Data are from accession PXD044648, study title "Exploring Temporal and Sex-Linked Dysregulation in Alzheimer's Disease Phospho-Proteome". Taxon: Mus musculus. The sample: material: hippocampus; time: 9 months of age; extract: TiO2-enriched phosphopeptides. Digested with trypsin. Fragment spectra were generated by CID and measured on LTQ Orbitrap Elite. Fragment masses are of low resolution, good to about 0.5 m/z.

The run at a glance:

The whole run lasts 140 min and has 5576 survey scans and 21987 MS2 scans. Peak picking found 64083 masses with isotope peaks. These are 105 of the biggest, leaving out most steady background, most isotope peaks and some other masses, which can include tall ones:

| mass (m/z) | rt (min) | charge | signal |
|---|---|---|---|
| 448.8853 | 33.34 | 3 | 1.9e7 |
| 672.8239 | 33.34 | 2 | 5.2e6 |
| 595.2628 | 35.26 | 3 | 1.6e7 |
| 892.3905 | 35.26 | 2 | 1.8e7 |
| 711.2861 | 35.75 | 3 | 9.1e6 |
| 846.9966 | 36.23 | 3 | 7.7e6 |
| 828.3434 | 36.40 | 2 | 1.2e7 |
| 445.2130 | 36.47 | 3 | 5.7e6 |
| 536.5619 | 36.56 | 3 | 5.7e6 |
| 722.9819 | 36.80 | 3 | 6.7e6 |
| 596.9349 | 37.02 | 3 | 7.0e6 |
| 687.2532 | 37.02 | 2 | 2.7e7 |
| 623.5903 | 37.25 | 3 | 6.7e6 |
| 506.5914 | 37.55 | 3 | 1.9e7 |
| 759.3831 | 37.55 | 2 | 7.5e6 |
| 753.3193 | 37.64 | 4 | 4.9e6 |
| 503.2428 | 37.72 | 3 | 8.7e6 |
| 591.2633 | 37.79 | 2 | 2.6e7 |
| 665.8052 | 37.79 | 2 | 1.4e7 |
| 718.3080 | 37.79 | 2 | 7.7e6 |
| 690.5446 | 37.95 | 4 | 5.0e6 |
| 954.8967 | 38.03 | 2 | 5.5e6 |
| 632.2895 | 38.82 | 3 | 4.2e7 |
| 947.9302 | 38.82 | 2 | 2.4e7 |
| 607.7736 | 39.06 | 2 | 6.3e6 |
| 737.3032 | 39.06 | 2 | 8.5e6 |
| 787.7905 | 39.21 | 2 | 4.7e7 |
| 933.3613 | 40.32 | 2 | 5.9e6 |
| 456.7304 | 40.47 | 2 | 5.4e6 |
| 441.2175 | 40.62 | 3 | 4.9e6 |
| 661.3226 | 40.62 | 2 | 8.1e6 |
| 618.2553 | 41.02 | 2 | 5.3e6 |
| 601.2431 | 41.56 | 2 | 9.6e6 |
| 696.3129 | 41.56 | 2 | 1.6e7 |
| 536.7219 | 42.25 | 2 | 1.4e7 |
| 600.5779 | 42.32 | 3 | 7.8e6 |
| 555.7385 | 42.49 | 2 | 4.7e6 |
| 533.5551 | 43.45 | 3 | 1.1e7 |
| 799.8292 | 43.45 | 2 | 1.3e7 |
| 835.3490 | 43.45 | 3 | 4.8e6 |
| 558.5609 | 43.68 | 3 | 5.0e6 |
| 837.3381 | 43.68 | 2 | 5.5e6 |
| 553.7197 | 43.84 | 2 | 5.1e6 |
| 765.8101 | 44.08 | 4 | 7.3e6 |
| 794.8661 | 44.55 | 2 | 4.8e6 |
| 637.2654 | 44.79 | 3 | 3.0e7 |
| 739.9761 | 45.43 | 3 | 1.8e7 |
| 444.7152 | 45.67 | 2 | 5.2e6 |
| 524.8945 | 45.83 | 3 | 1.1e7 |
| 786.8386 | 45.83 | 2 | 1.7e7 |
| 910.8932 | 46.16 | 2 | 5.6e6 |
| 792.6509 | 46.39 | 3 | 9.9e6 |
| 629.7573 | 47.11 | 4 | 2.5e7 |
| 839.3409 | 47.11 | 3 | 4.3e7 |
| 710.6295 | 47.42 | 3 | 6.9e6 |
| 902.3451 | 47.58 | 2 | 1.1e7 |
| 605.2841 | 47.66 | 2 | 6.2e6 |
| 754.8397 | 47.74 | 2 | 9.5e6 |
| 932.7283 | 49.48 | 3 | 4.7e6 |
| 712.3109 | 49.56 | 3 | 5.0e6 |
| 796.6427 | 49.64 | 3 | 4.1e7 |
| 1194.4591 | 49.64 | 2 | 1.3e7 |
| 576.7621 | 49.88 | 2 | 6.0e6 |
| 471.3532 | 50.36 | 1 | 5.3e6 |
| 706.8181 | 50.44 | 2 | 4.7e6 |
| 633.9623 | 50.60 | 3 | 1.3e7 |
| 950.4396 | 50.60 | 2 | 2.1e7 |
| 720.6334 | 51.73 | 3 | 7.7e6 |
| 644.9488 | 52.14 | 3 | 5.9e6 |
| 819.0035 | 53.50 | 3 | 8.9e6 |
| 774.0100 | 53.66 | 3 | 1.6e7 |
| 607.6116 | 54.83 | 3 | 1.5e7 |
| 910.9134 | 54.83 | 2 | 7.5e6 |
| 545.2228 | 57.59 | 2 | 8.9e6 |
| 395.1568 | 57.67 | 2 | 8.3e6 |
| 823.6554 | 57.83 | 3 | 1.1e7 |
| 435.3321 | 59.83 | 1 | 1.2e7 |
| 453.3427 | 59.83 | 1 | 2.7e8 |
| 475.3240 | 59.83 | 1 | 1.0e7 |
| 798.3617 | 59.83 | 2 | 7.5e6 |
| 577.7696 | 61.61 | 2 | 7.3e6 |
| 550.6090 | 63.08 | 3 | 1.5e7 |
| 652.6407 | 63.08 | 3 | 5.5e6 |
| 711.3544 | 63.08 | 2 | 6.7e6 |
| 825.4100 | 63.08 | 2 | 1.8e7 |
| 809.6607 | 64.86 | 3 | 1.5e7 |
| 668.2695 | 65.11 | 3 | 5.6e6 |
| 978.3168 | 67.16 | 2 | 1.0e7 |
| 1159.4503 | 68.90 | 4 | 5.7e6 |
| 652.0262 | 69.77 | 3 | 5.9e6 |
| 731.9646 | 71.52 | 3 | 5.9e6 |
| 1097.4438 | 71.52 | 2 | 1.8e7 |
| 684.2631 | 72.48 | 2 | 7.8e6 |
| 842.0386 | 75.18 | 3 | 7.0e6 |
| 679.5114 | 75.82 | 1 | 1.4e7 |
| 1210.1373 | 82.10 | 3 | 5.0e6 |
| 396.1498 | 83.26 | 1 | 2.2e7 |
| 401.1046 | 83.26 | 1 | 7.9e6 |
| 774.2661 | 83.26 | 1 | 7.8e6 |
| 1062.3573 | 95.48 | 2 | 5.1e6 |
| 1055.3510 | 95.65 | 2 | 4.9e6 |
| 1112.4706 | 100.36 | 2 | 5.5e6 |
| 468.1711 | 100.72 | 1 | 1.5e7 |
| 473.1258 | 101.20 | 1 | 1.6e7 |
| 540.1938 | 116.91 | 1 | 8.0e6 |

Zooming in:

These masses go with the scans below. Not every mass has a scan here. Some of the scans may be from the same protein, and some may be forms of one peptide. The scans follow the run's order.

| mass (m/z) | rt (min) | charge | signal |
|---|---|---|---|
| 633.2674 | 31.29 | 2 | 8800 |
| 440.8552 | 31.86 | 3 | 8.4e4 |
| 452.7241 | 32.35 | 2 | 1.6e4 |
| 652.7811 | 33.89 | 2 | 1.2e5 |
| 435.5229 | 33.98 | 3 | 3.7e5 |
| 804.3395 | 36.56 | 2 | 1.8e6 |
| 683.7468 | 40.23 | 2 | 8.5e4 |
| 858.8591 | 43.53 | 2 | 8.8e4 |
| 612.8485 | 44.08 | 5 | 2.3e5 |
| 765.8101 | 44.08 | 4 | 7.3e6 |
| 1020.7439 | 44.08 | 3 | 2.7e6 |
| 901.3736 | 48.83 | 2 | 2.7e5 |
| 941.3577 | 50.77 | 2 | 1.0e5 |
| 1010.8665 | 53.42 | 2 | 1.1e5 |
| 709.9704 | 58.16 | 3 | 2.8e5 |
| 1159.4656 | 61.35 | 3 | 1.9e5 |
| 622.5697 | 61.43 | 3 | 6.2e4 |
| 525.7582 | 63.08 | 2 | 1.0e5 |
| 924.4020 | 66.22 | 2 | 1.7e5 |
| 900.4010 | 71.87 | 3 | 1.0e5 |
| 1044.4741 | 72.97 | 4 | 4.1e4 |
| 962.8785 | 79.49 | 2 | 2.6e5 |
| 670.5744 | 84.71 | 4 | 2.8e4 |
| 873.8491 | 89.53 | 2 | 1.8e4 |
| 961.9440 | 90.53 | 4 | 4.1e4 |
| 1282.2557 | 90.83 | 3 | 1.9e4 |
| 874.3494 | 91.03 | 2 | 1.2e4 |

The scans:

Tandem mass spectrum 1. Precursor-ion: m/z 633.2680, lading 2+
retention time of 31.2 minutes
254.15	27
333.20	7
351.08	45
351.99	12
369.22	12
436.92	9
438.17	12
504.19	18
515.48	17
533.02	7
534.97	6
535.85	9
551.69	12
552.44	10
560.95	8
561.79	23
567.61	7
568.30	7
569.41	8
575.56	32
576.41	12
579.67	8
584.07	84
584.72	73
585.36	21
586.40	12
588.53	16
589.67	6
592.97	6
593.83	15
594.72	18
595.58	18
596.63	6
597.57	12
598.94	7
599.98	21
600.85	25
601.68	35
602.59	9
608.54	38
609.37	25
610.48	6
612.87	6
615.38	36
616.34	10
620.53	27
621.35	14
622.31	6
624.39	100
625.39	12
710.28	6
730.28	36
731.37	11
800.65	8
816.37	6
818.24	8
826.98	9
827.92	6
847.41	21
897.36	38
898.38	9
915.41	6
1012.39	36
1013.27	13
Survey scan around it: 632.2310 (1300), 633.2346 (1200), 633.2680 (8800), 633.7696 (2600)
Assignments:
y3 +ASR 333.20
y7 730.28
y8 +S[Phospho] 897.36
y9 +D 1012.39
b2 +RP 254.15
b3 +D 369.22
b7 818.24
b3-H2O 351.08
b4-H3PO4 438.17
b8-H2O 915.41
parent-H3PO4++ 584.07
parent-H2O++ 624.39
b3-H2O iso1 351.99
y7 iso1 731.37
y8 iso1 898.38
y9 iso1 1013.27
Peptide call: RPDS[Phospho]PGQDASR
Confidence in the match: fairly confident
Alternatives: none in contention

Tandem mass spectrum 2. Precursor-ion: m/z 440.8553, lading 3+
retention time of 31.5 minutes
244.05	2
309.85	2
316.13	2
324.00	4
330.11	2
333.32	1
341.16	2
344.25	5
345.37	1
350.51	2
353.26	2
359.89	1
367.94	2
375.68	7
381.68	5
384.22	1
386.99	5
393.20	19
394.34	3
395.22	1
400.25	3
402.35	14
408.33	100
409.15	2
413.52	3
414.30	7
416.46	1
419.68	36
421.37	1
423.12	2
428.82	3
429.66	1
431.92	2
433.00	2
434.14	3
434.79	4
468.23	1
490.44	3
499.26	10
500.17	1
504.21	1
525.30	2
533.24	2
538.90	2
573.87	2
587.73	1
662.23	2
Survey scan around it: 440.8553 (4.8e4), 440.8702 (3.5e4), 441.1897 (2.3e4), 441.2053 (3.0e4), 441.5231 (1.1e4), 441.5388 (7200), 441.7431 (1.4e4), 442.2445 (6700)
Assignments:
y5 662.23
y6++ +H 400.25
y8++ +PT 499.26
b2 +RS[Phospho] 324.00
b7-H3PO4++ 419.68
a3 393.20
parent-H3PO4+++ 408.33
Peptide call: RS[Phospho]PTHEM[Oxidation]NPR
Confidence in the match: fairly confident
Alternatives: RSPT[Phospho]HEM[Oxidation]NPR (doubtful)
The doubt is over which residue is modified.

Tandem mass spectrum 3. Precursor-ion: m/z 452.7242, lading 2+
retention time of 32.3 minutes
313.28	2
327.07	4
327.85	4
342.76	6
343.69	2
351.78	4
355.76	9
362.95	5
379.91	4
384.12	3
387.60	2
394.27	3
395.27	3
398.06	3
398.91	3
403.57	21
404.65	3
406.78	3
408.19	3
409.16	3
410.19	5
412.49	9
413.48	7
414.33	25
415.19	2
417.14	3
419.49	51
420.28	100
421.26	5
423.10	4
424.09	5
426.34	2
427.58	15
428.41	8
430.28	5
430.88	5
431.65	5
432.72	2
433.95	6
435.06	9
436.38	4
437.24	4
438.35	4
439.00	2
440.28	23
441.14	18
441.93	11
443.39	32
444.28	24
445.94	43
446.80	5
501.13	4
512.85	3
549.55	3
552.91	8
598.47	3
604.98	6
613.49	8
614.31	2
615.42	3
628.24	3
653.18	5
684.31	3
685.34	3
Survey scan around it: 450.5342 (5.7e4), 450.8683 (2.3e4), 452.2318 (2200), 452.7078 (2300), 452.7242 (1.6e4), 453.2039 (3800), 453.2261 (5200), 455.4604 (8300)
Assignments: no ion series assigned
Peptide call: unidentified

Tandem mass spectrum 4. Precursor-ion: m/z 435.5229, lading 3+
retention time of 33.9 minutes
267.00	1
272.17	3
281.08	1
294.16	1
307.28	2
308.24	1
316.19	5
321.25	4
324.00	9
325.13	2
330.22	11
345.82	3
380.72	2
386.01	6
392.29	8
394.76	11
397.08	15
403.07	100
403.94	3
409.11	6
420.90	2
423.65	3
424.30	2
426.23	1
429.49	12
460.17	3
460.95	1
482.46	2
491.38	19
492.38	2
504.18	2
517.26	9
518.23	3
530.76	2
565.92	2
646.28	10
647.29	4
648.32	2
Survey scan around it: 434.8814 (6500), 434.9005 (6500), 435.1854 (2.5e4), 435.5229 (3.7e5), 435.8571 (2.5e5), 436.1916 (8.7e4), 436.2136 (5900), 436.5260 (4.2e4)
Against scan 2, this peptide measures about 16.00 Da lighter. Recurring here: scan 2's b2. Shifted by that mass, divided by the ion's charge: that scan's y5 to 646.28, y6++ to 392.29, y8++ to 491.38.
Assignments:
y2 +PR 272.17
y4 +MN 517.26
y5 +E 646.28
y6++ +H 392.29
y8++ +PT 491.38
b2 +RS[Phospho] 324.00
b5++ +PTH 330.22
b6++ +E 394.76
b7++ +M 460.17
b4-H3PO4 424.30
b4-H2O 504.18
b6-H3PO4++ 345.82
parent-H3PO4+++ 403.07
parent-H2O+++ 429.49
y4 iso1 518.23
y5 iso1 647.29
Peptide call: RS[Phospho]PTHEMNPR
Confidence in the match: confident
Alternatives: none in contention

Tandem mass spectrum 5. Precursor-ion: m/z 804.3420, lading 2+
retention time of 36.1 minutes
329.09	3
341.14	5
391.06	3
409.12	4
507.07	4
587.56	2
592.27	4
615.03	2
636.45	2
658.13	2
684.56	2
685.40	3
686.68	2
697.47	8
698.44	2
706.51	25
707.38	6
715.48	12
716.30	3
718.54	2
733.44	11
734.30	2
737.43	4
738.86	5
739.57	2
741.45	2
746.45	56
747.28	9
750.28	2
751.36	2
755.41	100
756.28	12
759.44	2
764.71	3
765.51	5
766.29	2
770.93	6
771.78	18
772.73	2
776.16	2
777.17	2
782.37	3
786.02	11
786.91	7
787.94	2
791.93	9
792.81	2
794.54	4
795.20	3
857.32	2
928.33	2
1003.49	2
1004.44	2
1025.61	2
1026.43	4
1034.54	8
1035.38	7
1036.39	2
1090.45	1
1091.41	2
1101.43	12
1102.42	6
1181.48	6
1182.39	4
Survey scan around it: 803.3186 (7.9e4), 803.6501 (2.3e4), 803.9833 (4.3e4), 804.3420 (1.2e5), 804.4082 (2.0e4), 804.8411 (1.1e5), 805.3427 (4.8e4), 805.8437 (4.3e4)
Assignments:
y3 +PGR 329.09
y7 751.36
y9 +PR 1004.44
y10 +P 1101.43
y12++ +TS[Phospho] 685.40
b4 507.07
b7 +PPR 857.32
b9 +AP 1025.61
y7-H2O 733.44
y10-H3PO4 1003.49
b4-H3PO4 409.12
b7-H3PO4 759.44
b11-H3PO4 1181.48
parent-H3PO4++ 755.41
y10 iso1 1102.42
b11-H3PO4 iso1 1182.39
Peptide call: THTS[Phospho]PPRAPSS[Phospho]PGR
Confidence in the match: tentative
Alternatives: THT[Phospho]SPPRAPSS[Phospho]PGR (doubtful); THTS[Phospho]PPRAPS[Phospho]SPGR (doubtful)
The doubt is over which residue is modified.

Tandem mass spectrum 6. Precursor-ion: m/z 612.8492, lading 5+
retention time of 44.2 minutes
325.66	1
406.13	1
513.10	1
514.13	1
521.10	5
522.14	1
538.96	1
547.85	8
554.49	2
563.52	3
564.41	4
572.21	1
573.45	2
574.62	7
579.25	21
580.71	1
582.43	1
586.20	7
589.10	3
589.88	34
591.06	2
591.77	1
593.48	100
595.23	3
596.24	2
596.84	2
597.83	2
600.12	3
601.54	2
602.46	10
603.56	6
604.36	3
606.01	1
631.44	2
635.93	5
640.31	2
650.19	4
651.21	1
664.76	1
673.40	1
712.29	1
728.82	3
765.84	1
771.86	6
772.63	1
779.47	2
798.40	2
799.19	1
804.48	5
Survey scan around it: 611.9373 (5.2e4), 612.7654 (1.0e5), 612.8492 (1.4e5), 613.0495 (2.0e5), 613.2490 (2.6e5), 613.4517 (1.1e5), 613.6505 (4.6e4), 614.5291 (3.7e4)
Assignments:
y6 650.19
parent-H3PO4^5 593.48
y6 iso1 651.21
Peptide call: EEEDKEDEEKPKIEDVGS[Phospho]DEEDDSGK
Confidence in the match: fairly confident
Alternatives: none in contention

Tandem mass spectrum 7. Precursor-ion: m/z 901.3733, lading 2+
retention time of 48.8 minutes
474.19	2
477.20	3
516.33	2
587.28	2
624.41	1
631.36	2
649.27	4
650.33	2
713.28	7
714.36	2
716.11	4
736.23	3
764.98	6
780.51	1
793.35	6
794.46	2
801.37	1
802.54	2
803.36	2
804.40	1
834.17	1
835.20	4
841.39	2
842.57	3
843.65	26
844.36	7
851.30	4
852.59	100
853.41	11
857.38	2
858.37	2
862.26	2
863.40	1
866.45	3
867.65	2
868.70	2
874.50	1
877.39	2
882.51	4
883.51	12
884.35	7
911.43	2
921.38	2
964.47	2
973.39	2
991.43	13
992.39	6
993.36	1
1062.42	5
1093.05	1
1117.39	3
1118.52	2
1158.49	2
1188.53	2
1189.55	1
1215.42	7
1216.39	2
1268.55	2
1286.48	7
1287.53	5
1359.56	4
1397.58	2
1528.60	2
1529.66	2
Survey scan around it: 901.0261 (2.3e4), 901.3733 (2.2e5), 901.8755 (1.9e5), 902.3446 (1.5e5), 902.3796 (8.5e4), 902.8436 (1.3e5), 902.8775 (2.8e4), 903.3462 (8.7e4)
Assignments:
y4 477.20
y6 +GD 649.27
y7 +S 736.23
y10 +PTG 991.43
y11 +S[Phospho] 1158.49
y12 +G 1215.42
y13 +A 1286.48
y15 +LE 1528.60
y15++ 764.98
b4 516.33
b5 +A 587.28
y9-NH3 877.39
y10-H2O 973.39
y12-H3PO4 1117.39
y13-H3PO4 1188.53
b7-H3PO4 713.28
b9-H3PO4 911.43
b16-H3PO4 1529.66
parent-H3PO4++ 852.59
y6 iso1 650.33
b7-H3PO4 iso1 714.36
y12-H3PO4 iso1 1118.52
y13-H3PO4 iso1 1189.55
y12 iso1 1216.39
y13 iso1 1287.53
Peptide call: IC[Carbamidomethyl]LEAGS[Phospho]PTGSGDQSSR
Confidence in the match: confident
Alternatives: none in contention

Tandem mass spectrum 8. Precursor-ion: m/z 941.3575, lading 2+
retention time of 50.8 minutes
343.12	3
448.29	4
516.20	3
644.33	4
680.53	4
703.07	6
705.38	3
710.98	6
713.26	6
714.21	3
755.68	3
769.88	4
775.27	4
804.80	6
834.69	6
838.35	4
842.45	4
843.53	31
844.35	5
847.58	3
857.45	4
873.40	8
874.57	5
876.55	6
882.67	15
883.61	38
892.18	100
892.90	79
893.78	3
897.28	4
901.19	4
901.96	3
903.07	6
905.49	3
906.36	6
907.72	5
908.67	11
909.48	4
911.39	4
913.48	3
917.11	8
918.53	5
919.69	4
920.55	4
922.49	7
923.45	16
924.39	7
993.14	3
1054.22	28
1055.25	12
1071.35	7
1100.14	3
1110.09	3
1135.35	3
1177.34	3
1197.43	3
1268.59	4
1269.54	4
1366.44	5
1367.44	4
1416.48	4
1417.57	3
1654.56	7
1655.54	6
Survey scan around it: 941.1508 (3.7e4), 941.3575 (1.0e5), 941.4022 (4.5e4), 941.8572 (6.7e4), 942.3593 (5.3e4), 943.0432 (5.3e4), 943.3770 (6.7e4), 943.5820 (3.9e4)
Assignments:
y8 873.40
y10 +PT 1071.35
y13 +AGS[Phospho] 1366.44
b4 516.20
b6 +AG 644.33
b8 +S[Phospho]P 908.67
y8-H3PO4 775.27
y9-H3PO4 876.55
y10-NH3 1054.22
y12-H3PO4 1197.43
y13-H3PO4 1268.59
b7-H3PO4 713.26
b9-H3PO4 911.39
parent-H3PO4++ 892.18
b7-H3PO4 iso1 714.21
y8 iso1 874.57
b8 iso1 909.48
y10-NH3 iso1 1055.25
y13-H3PO4 iso1 1269.54
y13 iso1 1367.44
Peptide call: IC[Carbamidomethyl]LEAGS[Phospho]PTGSGDQS[Phospho]SR
Confidence in the match: tentative
Alternatives: IC[Carbamidomethyl]LEAGS[Phospho]PTGSGDQSS[Phospho]R (tentative); IC[Carbamidomethyl]LEAGS[Phospho]PTGS[Phospho]GDQSSR (doubtful)
The doubt is over which residue is modified.

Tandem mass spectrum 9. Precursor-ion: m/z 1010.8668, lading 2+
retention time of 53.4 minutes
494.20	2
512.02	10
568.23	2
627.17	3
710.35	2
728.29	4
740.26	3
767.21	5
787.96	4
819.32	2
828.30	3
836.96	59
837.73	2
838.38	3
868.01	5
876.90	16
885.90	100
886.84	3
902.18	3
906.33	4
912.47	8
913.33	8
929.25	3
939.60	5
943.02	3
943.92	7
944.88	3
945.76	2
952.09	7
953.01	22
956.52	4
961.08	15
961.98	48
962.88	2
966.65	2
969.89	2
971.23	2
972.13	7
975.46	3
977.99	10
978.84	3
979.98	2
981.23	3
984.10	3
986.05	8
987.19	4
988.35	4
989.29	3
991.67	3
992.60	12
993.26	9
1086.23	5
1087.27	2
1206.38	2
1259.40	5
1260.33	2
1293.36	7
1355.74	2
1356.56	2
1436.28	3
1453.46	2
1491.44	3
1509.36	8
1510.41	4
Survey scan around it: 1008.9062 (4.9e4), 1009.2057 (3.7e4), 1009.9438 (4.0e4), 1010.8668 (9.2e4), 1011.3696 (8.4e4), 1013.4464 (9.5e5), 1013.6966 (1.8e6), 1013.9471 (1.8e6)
Assignments:
y4 512.02
y5 +D 627.17
y6 +L 740.26
y10 1206.38
y11 +S 1293.36
y15++ 885.90
b5 568.23
b6 +C[Carbamidomethyl] 728.29
b8 +SS 902.18
b13 1509.36
y7-H2O 819.32
y8-H3PO4 906.33
y12-NH3 1436.28
y15-H2O++ 876.90
b10-H3PO4 1086.23
b13-H2O 1491.44
parent-H3PO4++ 961.98
b10-H3PO4 iso1 1087.27
b13 iso1 1510.41
Peptide call: YSPGYC[Carbamidomethyl]SSDS[Phospho]PLDS[Phospho]PTK
Confidence in the match: leaning
Alternatives: YSPGYC[Carbamidomethyl]SSDS[Phospho]PLDSPT[Phospho]K (doubtful)
The doubt is over which residue is modified.

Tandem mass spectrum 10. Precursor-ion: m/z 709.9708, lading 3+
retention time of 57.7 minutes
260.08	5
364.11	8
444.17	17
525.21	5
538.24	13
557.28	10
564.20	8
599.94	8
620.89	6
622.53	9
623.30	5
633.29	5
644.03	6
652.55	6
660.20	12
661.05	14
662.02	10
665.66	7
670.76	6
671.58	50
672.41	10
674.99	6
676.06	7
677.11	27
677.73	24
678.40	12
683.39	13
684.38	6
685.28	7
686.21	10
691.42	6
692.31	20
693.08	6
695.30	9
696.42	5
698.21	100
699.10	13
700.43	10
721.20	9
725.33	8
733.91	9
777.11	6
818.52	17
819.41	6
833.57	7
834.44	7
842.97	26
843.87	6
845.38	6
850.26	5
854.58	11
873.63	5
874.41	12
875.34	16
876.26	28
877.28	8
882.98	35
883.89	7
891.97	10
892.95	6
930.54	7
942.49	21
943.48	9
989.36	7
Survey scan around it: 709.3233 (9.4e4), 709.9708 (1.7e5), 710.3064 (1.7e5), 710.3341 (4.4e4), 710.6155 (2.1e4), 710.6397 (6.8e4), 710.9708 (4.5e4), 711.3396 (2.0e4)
Assignments: no ion series assigned
Peptide call: no confident match

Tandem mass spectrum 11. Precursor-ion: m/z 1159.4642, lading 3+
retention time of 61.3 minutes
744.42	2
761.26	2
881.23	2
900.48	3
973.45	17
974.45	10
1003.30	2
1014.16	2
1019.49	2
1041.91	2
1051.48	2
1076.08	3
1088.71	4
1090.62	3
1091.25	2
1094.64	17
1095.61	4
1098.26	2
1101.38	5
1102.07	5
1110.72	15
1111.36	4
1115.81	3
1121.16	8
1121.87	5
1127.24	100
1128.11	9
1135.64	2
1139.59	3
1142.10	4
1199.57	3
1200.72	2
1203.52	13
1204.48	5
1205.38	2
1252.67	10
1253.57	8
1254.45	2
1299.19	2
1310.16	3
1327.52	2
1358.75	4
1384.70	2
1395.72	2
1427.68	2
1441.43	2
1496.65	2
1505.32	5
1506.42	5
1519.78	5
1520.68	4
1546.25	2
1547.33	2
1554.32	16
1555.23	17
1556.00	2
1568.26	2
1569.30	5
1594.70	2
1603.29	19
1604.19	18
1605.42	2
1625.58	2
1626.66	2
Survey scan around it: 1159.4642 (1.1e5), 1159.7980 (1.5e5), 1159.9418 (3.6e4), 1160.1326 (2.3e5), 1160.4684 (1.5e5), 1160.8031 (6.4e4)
Assignments:
y18++ 1139.59
y20++ +PE 1252.67
y22++ +PD 1358.75
b9 973.45
b11 +PE 1199.57
b13 +PV 1395.72
b19++ 1076.08
b27++ 1603.29
y20-H3PO4++ 1203.52
y26-H3PO4++ 1519.78
b20-H3PO4++ 1110.72
b27-H3PO4++ 1554.32
parent-H3PO4+++ 1127.24
b9 iso1 974.45
b11 iso1 1200.72
Peptide call: VQIPVSHPDPEPVS[Phospho]DNEDDS[Phospho]YDEEVHDPR
Confidence in the match: leaning
Alternatives: VQIPVSHPDPEPVS[Phospho]DNEDDSY[Phospho]DEEVHDPR (doubtful)
The doubt is over which residue is modified.

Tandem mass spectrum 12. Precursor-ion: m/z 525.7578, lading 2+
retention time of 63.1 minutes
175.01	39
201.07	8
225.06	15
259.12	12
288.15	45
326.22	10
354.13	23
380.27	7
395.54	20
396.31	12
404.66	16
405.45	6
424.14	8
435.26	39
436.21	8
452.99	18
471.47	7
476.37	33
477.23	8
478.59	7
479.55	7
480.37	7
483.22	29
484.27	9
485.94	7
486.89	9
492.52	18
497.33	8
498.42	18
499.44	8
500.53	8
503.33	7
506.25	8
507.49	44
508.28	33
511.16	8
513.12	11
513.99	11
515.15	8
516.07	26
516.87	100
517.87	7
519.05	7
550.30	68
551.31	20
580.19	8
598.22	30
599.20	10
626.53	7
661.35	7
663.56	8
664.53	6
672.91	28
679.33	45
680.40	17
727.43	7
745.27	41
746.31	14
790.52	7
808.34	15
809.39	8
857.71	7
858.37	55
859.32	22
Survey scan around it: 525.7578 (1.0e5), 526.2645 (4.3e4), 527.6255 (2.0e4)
Assignments:
y1 +R 175.01
y2 +I 288.15
y3 +F 435.26
y4 +D 550.30
y5 +E 679.33
y6 +E 808.34
y6++ 404.66
y5-H2O 661.35
b2-H2O 225.06
b3-H2O 354.13
b4-H2O 483.22
b5-H2O 598.22
b6-H2O 745.27
b7-H2O 858.37
parent-H2O++ 516.87
y3 iso1 436.21
b4-H2O iso1 484.27
y4 iso1 551.31
b5-H2O iso1 599.20
y5 iso1 680.40
b6-H2O iso1 746.31
y6 iso1 809.39
b7-H2O iso1 859.32
Peptide call: ELEEDFIR
Confidence in the match: confident
Alternatives: none in contention

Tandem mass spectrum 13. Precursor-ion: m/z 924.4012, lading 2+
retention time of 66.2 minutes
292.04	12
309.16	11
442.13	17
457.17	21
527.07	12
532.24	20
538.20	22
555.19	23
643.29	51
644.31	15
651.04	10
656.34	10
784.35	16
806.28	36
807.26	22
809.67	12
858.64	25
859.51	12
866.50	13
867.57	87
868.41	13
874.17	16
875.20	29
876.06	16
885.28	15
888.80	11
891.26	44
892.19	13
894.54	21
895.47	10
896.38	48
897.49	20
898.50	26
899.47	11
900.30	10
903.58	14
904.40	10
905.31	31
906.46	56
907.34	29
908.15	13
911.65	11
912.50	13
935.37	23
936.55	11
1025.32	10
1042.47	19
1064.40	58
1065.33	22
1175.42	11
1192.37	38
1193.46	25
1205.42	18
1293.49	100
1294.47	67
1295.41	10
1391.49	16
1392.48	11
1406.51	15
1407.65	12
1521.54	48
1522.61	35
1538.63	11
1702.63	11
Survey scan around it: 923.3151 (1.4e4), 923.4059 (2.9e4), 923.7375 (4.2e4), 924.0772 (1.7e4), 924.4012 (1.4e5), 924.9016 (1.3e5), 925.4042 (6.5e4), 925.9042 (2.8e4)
Assignments:
y3 +FYK 457.17
y5 +GE 643.29
y6 +Y 806.28
y7 +E 935.37
y8 +E 1064.40
y9 +Q 1192.37
y10 +T 1293.49
y11 +I 1406.51
y12 +D 1521.54
y14++ +PD 867.57
b4 442.13
b5 +I 555.19
b6 +T 656.34
b7 +Q 784.35
b9 +EE 1042.47
b10 +Y 1205.42
b12 +GE 1391.49
b13 +F 1538.63
y2-H2O 292.04
y9-NH3 1175.42
b3-H2O 309.16
b5-NH3 538.20
b9-NH3 1025.32
a8 885.28
y5 iso1 644.31
y6 iso1 807.26
y7 iso1 936.55
y8 iso1 1065.33
y9 iso1 1193.46
y10 iso1 1294.47
b12 iso1 1392.48
y11 iso1 1407.65
y12 iso1 1522.61
Peptide call: NPDDITQEEYGEFYK
Confidence in the match: confident
Alternatives: none in contention

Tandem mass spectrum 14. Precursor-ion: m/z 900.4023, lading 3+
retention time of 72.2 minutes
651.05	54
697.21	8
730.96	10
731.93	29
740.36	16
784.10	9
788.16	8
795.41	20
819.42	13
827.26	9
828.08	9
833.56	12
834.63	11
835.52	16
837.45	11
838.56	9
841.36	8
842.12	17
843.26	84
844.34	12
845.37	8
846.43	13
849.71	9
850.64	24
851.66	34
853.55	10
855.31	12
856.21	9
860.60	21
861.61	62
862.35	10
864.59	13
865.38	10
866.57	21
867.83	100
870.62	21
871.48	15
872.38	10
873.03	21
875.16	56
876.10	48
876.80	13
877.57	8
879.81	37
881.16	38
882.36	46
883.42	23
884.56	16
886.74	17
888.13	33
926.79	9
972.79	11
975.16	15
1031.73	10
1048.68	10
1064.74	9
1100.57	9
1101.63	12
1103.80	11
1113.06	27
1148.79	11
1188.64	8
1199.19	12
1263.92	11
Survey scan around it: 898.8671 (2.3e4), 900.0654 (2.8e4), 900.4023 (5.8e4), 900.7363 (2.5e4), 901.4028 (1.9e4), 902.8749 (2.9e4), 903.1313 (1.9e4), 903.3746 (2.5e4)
Assignments:
y12++ 740.36
y17++ 1048.68
y18++ +E 1113.06
y19++ +A 1148.79
y20++ +T 1199.19
b15++ 855.31
parent-H3PO4+++ 867.83
Peptide call: ATETAEEEDDQPLS[Phospho]LSWPTNTRK via the M+1 peak
Confidence in the match: doubtful
Alternatives: ATETAEEEDDQPLSLS[Phospho]WPTNTRK via the M+1 peak (doubtful); ATETAEEEDDQPLSLSWPT[Phospho]NTRK via the M+1 peak (doubtful); ATETAEEEDDQPLSLSWPTNT[Phospho]RK via the M+1 peak (doubtful)
The doubt is over which residue is modified.

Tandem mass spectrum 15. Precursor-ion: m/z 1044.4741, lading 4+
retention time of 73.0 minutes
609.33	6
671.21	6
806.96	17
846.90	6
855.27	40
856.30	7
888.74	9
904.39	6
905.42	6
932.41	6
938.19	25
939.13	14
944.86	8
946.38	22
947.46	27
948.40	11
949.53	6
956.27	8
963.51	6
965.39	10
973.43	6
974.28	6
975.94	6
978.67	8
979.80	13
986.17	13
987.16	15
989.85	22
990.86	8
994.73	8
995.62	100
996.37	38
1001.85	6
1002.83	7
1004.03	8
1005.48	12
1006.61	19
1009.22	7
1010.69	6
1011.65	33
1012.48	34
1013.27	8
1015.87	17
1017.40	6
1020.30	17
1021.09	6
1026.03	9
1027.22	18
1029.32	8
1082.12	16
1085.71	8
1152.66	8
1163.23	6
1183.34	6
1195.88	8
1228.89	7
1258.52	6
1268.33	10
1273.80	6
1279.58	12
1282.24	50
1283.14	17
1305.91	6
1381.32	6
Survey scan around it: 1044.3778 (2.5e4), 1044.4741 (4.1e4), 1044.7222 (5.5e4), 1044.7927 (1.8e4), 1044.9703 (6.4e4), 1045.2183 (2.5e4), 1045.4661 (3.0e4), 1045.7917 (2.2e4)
Assignments: no ion series assigned
Peptide call: none found

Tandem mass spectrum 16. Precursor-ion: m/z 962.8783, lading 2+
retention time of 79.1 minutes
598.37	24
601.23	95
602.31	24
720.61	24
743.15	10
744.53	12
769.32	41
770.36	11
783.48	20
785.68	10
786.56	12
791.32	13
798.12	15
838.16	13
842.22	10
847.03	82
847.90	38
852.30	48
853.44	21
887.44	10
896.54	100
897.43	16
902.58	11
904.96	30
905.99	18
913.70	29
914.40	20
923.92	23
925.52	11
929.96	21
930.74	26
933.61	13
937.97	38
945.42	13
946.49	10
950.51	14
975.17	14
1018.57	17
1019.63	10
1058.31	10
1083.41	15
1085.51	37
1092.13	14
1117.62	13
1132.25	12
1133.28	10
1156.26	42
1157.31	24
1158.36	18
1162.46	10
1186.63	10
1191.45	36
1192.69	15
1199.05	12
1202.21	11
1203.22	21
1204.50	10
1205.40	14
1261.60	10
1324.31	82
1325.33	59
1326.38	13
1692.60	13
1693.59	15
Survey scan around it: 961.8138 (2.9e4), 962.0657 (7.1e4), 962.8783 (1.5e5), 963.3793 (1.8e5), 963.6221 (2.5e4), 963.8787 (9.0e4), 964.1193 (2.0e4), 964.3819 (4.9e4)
Assignments:
y6 791.32
y8 +PS 975.17
y9 +T[Phospho] 1156.26
y11 +PA 1324.31
b5 601.23
b7 +PA 769.32
b8 +T[Phospho] 950.51
b14 1692.60
y9-H3PO4 1058.31
b8-H3PO4 852.30
b15-H3PO4 1693.59
b5 iso1 602.31
b7 iso1 770.36
b8-H3PO4 iso1 853.44
y9 iso1 1157.31
y11 iso1 1325.33
Peptide call: ILDQMPAT[Phospho]PSS[Phospho]PMYVD
Confidence in the match: leaning
Alternatives: ILDQMPAT[Phospho]PSSPMY[Phospho]VD (doubtful); ILDQMPATPS[Phospho]S[Phospho]PMYVD (doubtful)
The doubt is over which residue is modified.

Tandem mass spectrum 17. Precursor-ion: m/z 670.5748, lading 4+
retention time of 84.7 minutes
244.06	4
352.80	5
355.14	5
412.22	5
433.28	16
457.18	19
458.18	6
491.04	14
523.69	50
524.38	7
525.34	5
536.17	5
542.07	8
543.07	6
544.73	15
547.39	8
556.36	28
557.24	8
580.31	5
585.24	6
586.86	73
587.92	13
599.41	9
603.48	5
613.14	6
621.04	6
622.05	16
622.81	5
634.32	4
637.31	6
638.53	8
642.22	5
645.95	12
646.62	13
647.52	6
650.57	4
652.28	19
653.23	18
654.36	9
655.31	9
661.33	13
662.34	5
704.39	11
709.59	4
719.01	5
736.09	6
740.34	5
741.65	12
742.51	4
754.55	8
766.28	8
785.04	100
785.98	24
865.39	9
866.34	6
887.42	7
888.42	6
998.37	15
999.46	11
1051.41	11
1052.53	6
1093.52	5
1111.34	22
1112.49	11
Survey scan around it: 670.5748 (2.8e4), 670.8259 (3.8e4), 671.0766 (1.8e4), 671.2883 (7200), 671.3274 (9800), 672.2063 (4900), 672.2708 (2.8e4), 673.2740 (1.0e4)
Assignments:
y2 +PK 244.06
y5 +PDE 585.24
y6 +T[Phospho] 766.28
y7 +V 865.39
y7++ 433.28
y10++ +PPL 586.86
y14++ 785.04
b5 457.18
b8 +PGE 740.34
b10 +EE 998.37
b11 +L 1111.34
b11++ 556.36
b14++ +PDI 719.01
b15++ +A 754.55
y3-H2O 355.14
b6-H2O 536.17
b11-H2O 1093.52
b5 iso1 458.18
y7 iso1 866.34
b10 iso1 999.46
b11 iso1 1112.49
Peptide call: GTGLQPGEEELPDIAPPLVT[Phospho]PDEPK
Confidence in the match: fairly confident
Alternatives: none in contention

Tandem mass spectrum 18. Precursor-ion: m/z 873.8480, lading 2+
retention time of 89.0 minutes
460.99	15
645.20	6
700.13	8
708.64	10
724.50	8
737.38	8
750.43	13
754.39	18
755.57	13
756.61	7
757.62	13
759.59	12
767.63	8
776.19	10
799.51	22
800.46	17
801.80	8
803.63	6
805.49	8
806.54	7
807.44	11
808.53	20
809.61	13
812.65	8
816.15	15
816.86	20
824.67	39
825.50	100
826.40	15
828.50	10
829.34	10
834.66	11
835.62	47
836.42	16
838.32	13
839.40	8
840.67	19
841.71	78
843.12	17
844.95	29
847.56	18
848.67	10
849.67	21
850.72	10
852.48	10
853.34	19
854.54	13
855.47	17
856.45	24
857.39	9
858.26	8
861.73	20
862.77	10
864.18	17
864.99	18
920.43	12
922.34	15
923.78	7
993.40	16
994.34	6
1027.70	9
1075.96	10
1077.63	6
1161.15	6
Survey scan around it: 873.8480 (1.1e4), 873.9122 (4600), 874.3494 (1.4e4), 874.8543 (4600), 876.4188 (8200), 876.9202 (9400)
Assignments:
y7 922.34
y8 +A 993.40
b7 754.39
b8-H2O 807.44
parent-H3PO4++ 824.67
parent-H2O++ 864.99
y8 iso1 994.34
Peptide call: YGSGYLLAS[Phospho]T[Phospho]PESEL
Confidence in the match: doubtful
Alternatives: YGSGYLLAST[Phospho]PES[Phospho]EL (doubtful); YGSGYLLAS[Phospho]TPES[Phospho]EL (doubtful)
The doubt is over which residue is modified.

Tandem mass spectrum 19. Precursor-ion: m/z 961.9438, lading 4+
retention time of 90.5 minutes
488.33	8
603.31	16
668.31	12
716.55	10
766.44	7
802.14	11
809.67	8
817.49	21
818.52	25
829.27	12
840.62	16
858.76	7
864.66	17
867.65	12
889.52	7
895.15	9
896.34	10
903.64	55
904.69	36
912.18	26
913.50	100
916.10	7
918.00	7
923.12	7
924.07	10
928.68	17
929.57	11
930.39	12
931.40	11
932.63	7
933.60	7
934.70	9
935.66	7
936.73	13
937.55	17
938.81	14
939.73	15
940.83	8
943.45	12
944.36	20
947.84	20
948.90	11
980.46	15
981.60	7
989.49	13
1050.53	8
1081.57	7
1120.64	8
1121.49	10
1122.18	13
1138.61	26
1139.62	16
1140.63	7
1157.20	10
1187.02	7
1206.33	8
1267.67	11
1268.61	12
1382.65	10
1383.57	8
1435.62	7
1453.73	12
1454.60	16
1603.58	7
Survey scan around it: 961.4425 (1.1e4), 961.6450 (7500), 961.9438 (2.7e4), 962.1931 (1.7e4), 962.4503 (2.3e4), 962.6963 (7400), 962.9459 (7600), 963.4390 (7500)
Assignments:
y9 1050.53
y22++ 1121.49
y23++ +A 1157.20
b16 1603.58
b30++ 1454.60
b9-H2O 930.39
b19-H3PO4++ 916.10
b25-H3PO4++ 1187.02
y5-NH3 or b12++ 603.31
Peptide call: LAS[Phospho]PSGS[Phospho]TSSGLEVVAPEVTSAPVSGPGILDDSATIC[Carbamidomethyl]R
Confidence in the match: doubtful
Alternatives: LAS[Phospho]PS[Phospho]GSTSSGLEVVAPEVTSAPVSGPGILDDSATIC[Carbamidomethyl]R (doubtful); LAS[Phospho]PSGSTS[Phospho]SGLEVVAPEVTSAPVSGPGILDDSATIC[Carbamidomethyl]R (doubtful); LAS[Phospho]PSGSTSS[Phospho]GLEVVAPEVTSAPVSGPGILDDSATIC[Carbamidomethyl]R (doubtful)
The doubt is over which residue is modified.

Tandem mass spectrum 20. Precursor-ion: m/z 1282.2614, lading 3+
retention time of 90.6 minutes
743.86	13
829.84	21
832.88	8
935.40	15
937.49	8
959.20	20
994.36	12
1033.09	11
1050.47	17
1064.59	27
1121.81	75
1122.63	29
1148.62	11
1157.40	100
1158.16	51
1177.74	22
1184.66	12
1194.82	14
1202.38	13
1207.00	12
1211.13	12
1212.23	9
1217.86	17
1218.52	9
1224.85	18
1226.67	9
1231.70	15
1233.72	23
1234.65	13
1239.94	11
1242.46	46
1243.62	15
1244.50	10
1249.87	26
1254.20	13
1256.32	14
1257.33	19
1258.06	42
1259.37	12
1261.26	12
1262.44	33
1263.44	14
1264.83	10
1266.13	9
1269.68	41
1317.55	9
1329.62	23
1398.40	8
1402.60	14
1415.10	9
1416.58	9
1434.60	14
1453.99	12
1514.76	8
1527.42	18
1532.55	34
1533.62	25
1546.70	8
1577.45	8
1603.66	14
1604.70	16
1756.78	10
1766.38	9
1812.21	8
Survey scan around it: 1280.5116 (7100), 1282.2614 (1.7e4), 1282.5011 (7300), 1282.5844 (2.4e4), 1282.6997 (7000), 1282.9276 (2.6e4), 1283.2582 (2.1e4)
Assignments:
y9 1050.47
y12 +PGI 1317.55
y19++ 959.20
y22++ +PEV 1121.81
y23++ +A 1157.40
y24++ +V 1207.00
y25++ +V 1256.32
b15 1532.55
b16 +A 1603.66
b26++ 1264.83
b29++ +PGI 1398.40
b11-H3PO4 994.36
b15-H3PO4 1434.60
parent-H3PO4+++ 1249.87
b15 iso1 1533.62
Peptide call: LAS[Phospho]PSGSTS[Phospho]SGLEVVAPEVTSAPVSGPGILDDSATIC[Carbamidomethyl]R
Confidence in the match: doubtful
Alternatives: LAS[Phospho]PSGSTSS[Phospho]GLEVVAPEVTSAPVSGPGILDDSATIC[Carbamidomethyl]R (doubtful); LAS[Phospho]PSGS[Phospho]TSSGLEVVAPEVTSAPVSGPGILDDSATIC[Carbamidomethyl]R (doubtful); LAS[Phospho]PS[Phospho]GSTSSGLEVVAPEVTSAPVSGPGILDDSATIC[Carbamidomethyl]R (doubtful)
The doubt is over which residue is modified.

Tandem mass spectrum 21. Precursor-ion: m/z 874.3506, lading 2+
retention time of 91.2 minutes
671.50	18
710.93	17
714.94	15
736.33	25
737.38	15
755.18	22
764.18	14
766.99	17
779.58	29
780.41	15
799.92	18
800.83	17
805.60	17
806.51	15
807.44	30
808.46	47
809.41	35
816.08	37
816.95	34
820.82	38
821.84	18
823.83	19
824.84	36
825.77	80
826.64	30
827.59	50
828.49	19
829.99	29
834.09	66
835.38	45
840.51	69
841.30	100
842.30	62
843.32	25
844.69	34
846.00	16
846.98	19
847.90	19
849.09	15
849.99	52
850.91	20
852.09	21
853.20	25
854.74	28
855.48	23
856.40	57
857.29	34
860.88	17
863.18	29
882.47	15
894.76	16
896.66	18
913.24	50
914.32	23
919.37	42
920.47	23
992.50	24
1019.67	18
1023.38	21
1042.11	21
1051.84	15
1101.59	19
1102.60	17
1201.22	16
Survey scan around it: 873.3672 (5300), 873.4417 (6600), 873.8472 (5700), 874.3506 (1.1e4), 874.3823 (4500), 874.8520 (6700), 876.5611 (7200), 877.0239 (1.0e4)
Assignments: no ion series assigned
Peptide call: unassigned

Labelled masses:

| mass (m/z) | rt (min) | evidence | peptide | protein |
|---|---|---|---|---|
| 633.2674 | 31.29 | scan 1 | RPDS[Phospho]PGQDASR | Amer2 |
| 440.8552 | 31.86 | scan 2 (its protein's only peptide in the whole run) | RS[Phospho]PTHEM[Oxidation]NPR (site uncertain) | Opalin (rests on one peptide) |
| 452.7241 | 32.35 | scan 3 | unassigned | - |
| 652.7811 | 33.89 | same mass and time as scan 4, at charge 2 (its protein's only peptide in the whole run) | RS[Phospho]PTHEMNPR | Opalin (rests on one peptide) |
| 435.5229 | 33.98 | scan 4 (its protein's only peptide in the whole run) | RS[Phospho]PTHEMNPR | Opalin (rests on one peptide) |
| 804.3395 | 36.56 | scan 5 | THTS[Phospho]PPRAPSS[Phospho]PGR (site uncertain) | Hepacam |
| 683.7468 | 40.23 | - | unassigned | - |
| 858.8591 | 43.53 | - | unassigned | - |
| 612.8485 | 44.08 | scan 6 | EEEDKEDEEKPKIEDVGS[Phospho]DEEDDSGK | Hsp90ab1 |
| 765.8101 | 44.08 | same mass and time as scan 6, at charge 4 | EEEDKEDEEKPKIEDVGS[Phospho]DEEDDSGK | Hsp90ab1 |
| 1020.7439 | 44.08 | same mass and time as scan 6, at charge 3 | EEEDKEDEEKPKIEDVGS[Phospho]DEEDDSGK | Hsp90ab1 |
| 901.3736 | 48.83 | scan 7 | IC[Carbamidomethyl]LEAGS[Phospho]PTGSGDQSSR | Amer2 |
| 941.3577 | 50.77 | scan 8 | IC[Carbamidomethyl]LEAGS[Phospho]PTGSGDQS[Phospho]SR (site uncertain) | Amer2 |
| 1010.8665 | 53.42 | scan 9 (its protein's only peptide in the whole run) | YSPGYC[Carbamidomethyl]SSDS[Phospho]PLDS[Phospho]PTK (site uncertain) | Daglb (rests on one peptide) |
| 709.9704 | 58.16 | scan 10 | unassigned | - |
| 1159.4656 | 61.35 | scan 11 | VQIPVSHPDPEPVS[Phospho]DNEDDS[Phospho]YDEEVHDPR (site uncertain) | Tjp1 |
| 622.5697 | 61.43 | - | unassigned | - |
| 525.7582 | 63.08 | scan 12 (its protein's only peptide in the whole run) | ELEEDFIR | Cotl1 (rests on one peptide) |
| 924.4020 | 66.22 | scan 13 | NPDDITQEEYGEFYK | Hsp90ab1 |
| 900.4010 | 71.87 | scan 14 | ATETAEEEDDQPLS[Phospho]LSWPTNTRK via the M+1 peak (only a guess) | Slc24a2, if the peptide is right |
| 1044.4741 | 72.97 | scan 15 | unassigned | - |
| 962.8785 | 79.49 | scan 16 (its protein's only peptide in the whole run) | ILDQMPAT[Phospho]PSS[Phospho]PMYVD (site uncertain) | Map2k4 (rests on one peptide) |
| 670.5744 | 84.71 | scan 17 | GTGLQPGEEELPDIAPPLVT[Phospho]PDEPK | Usp5 |
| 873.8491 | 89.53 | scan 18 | YGSGYLLAS[Phospho]T[Phospho]PESEL (only a guess) | Slc6a17, if the peptide is right |
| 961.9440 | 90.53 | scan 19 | LAS[Phospho]PSGS[Phospho]TSSGLEVVAPEVTSAPVSGPGILDDSATIC[Carbamidomethyl]R (only a guess) | Trim28, if the peptide is right |
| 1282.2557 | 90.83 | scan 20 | LAS[Phospho]PSGSTS[Phospho]SGLEVVAPEVTSAPVSGPGILDDSATIC[Carbamidomethyl]R (only a guess) | Trim28, if the peptide is right |
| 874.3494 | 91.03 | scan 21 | unassigned | - |

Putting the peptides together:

- Scans 1, 7 and 8: 2 peptides of APC membrane recruitment protein 2 (Amer2, Q8CCJ4). These scans cover residues 241-251 and 274-290 of its 672 residues.
- Scans 6 and 13: 2 peptides of Heat shock protein HSP 90-beta (Hsp90ab1, P11499). These scans cover residues 238-263 and 292-306 of its 724 residues.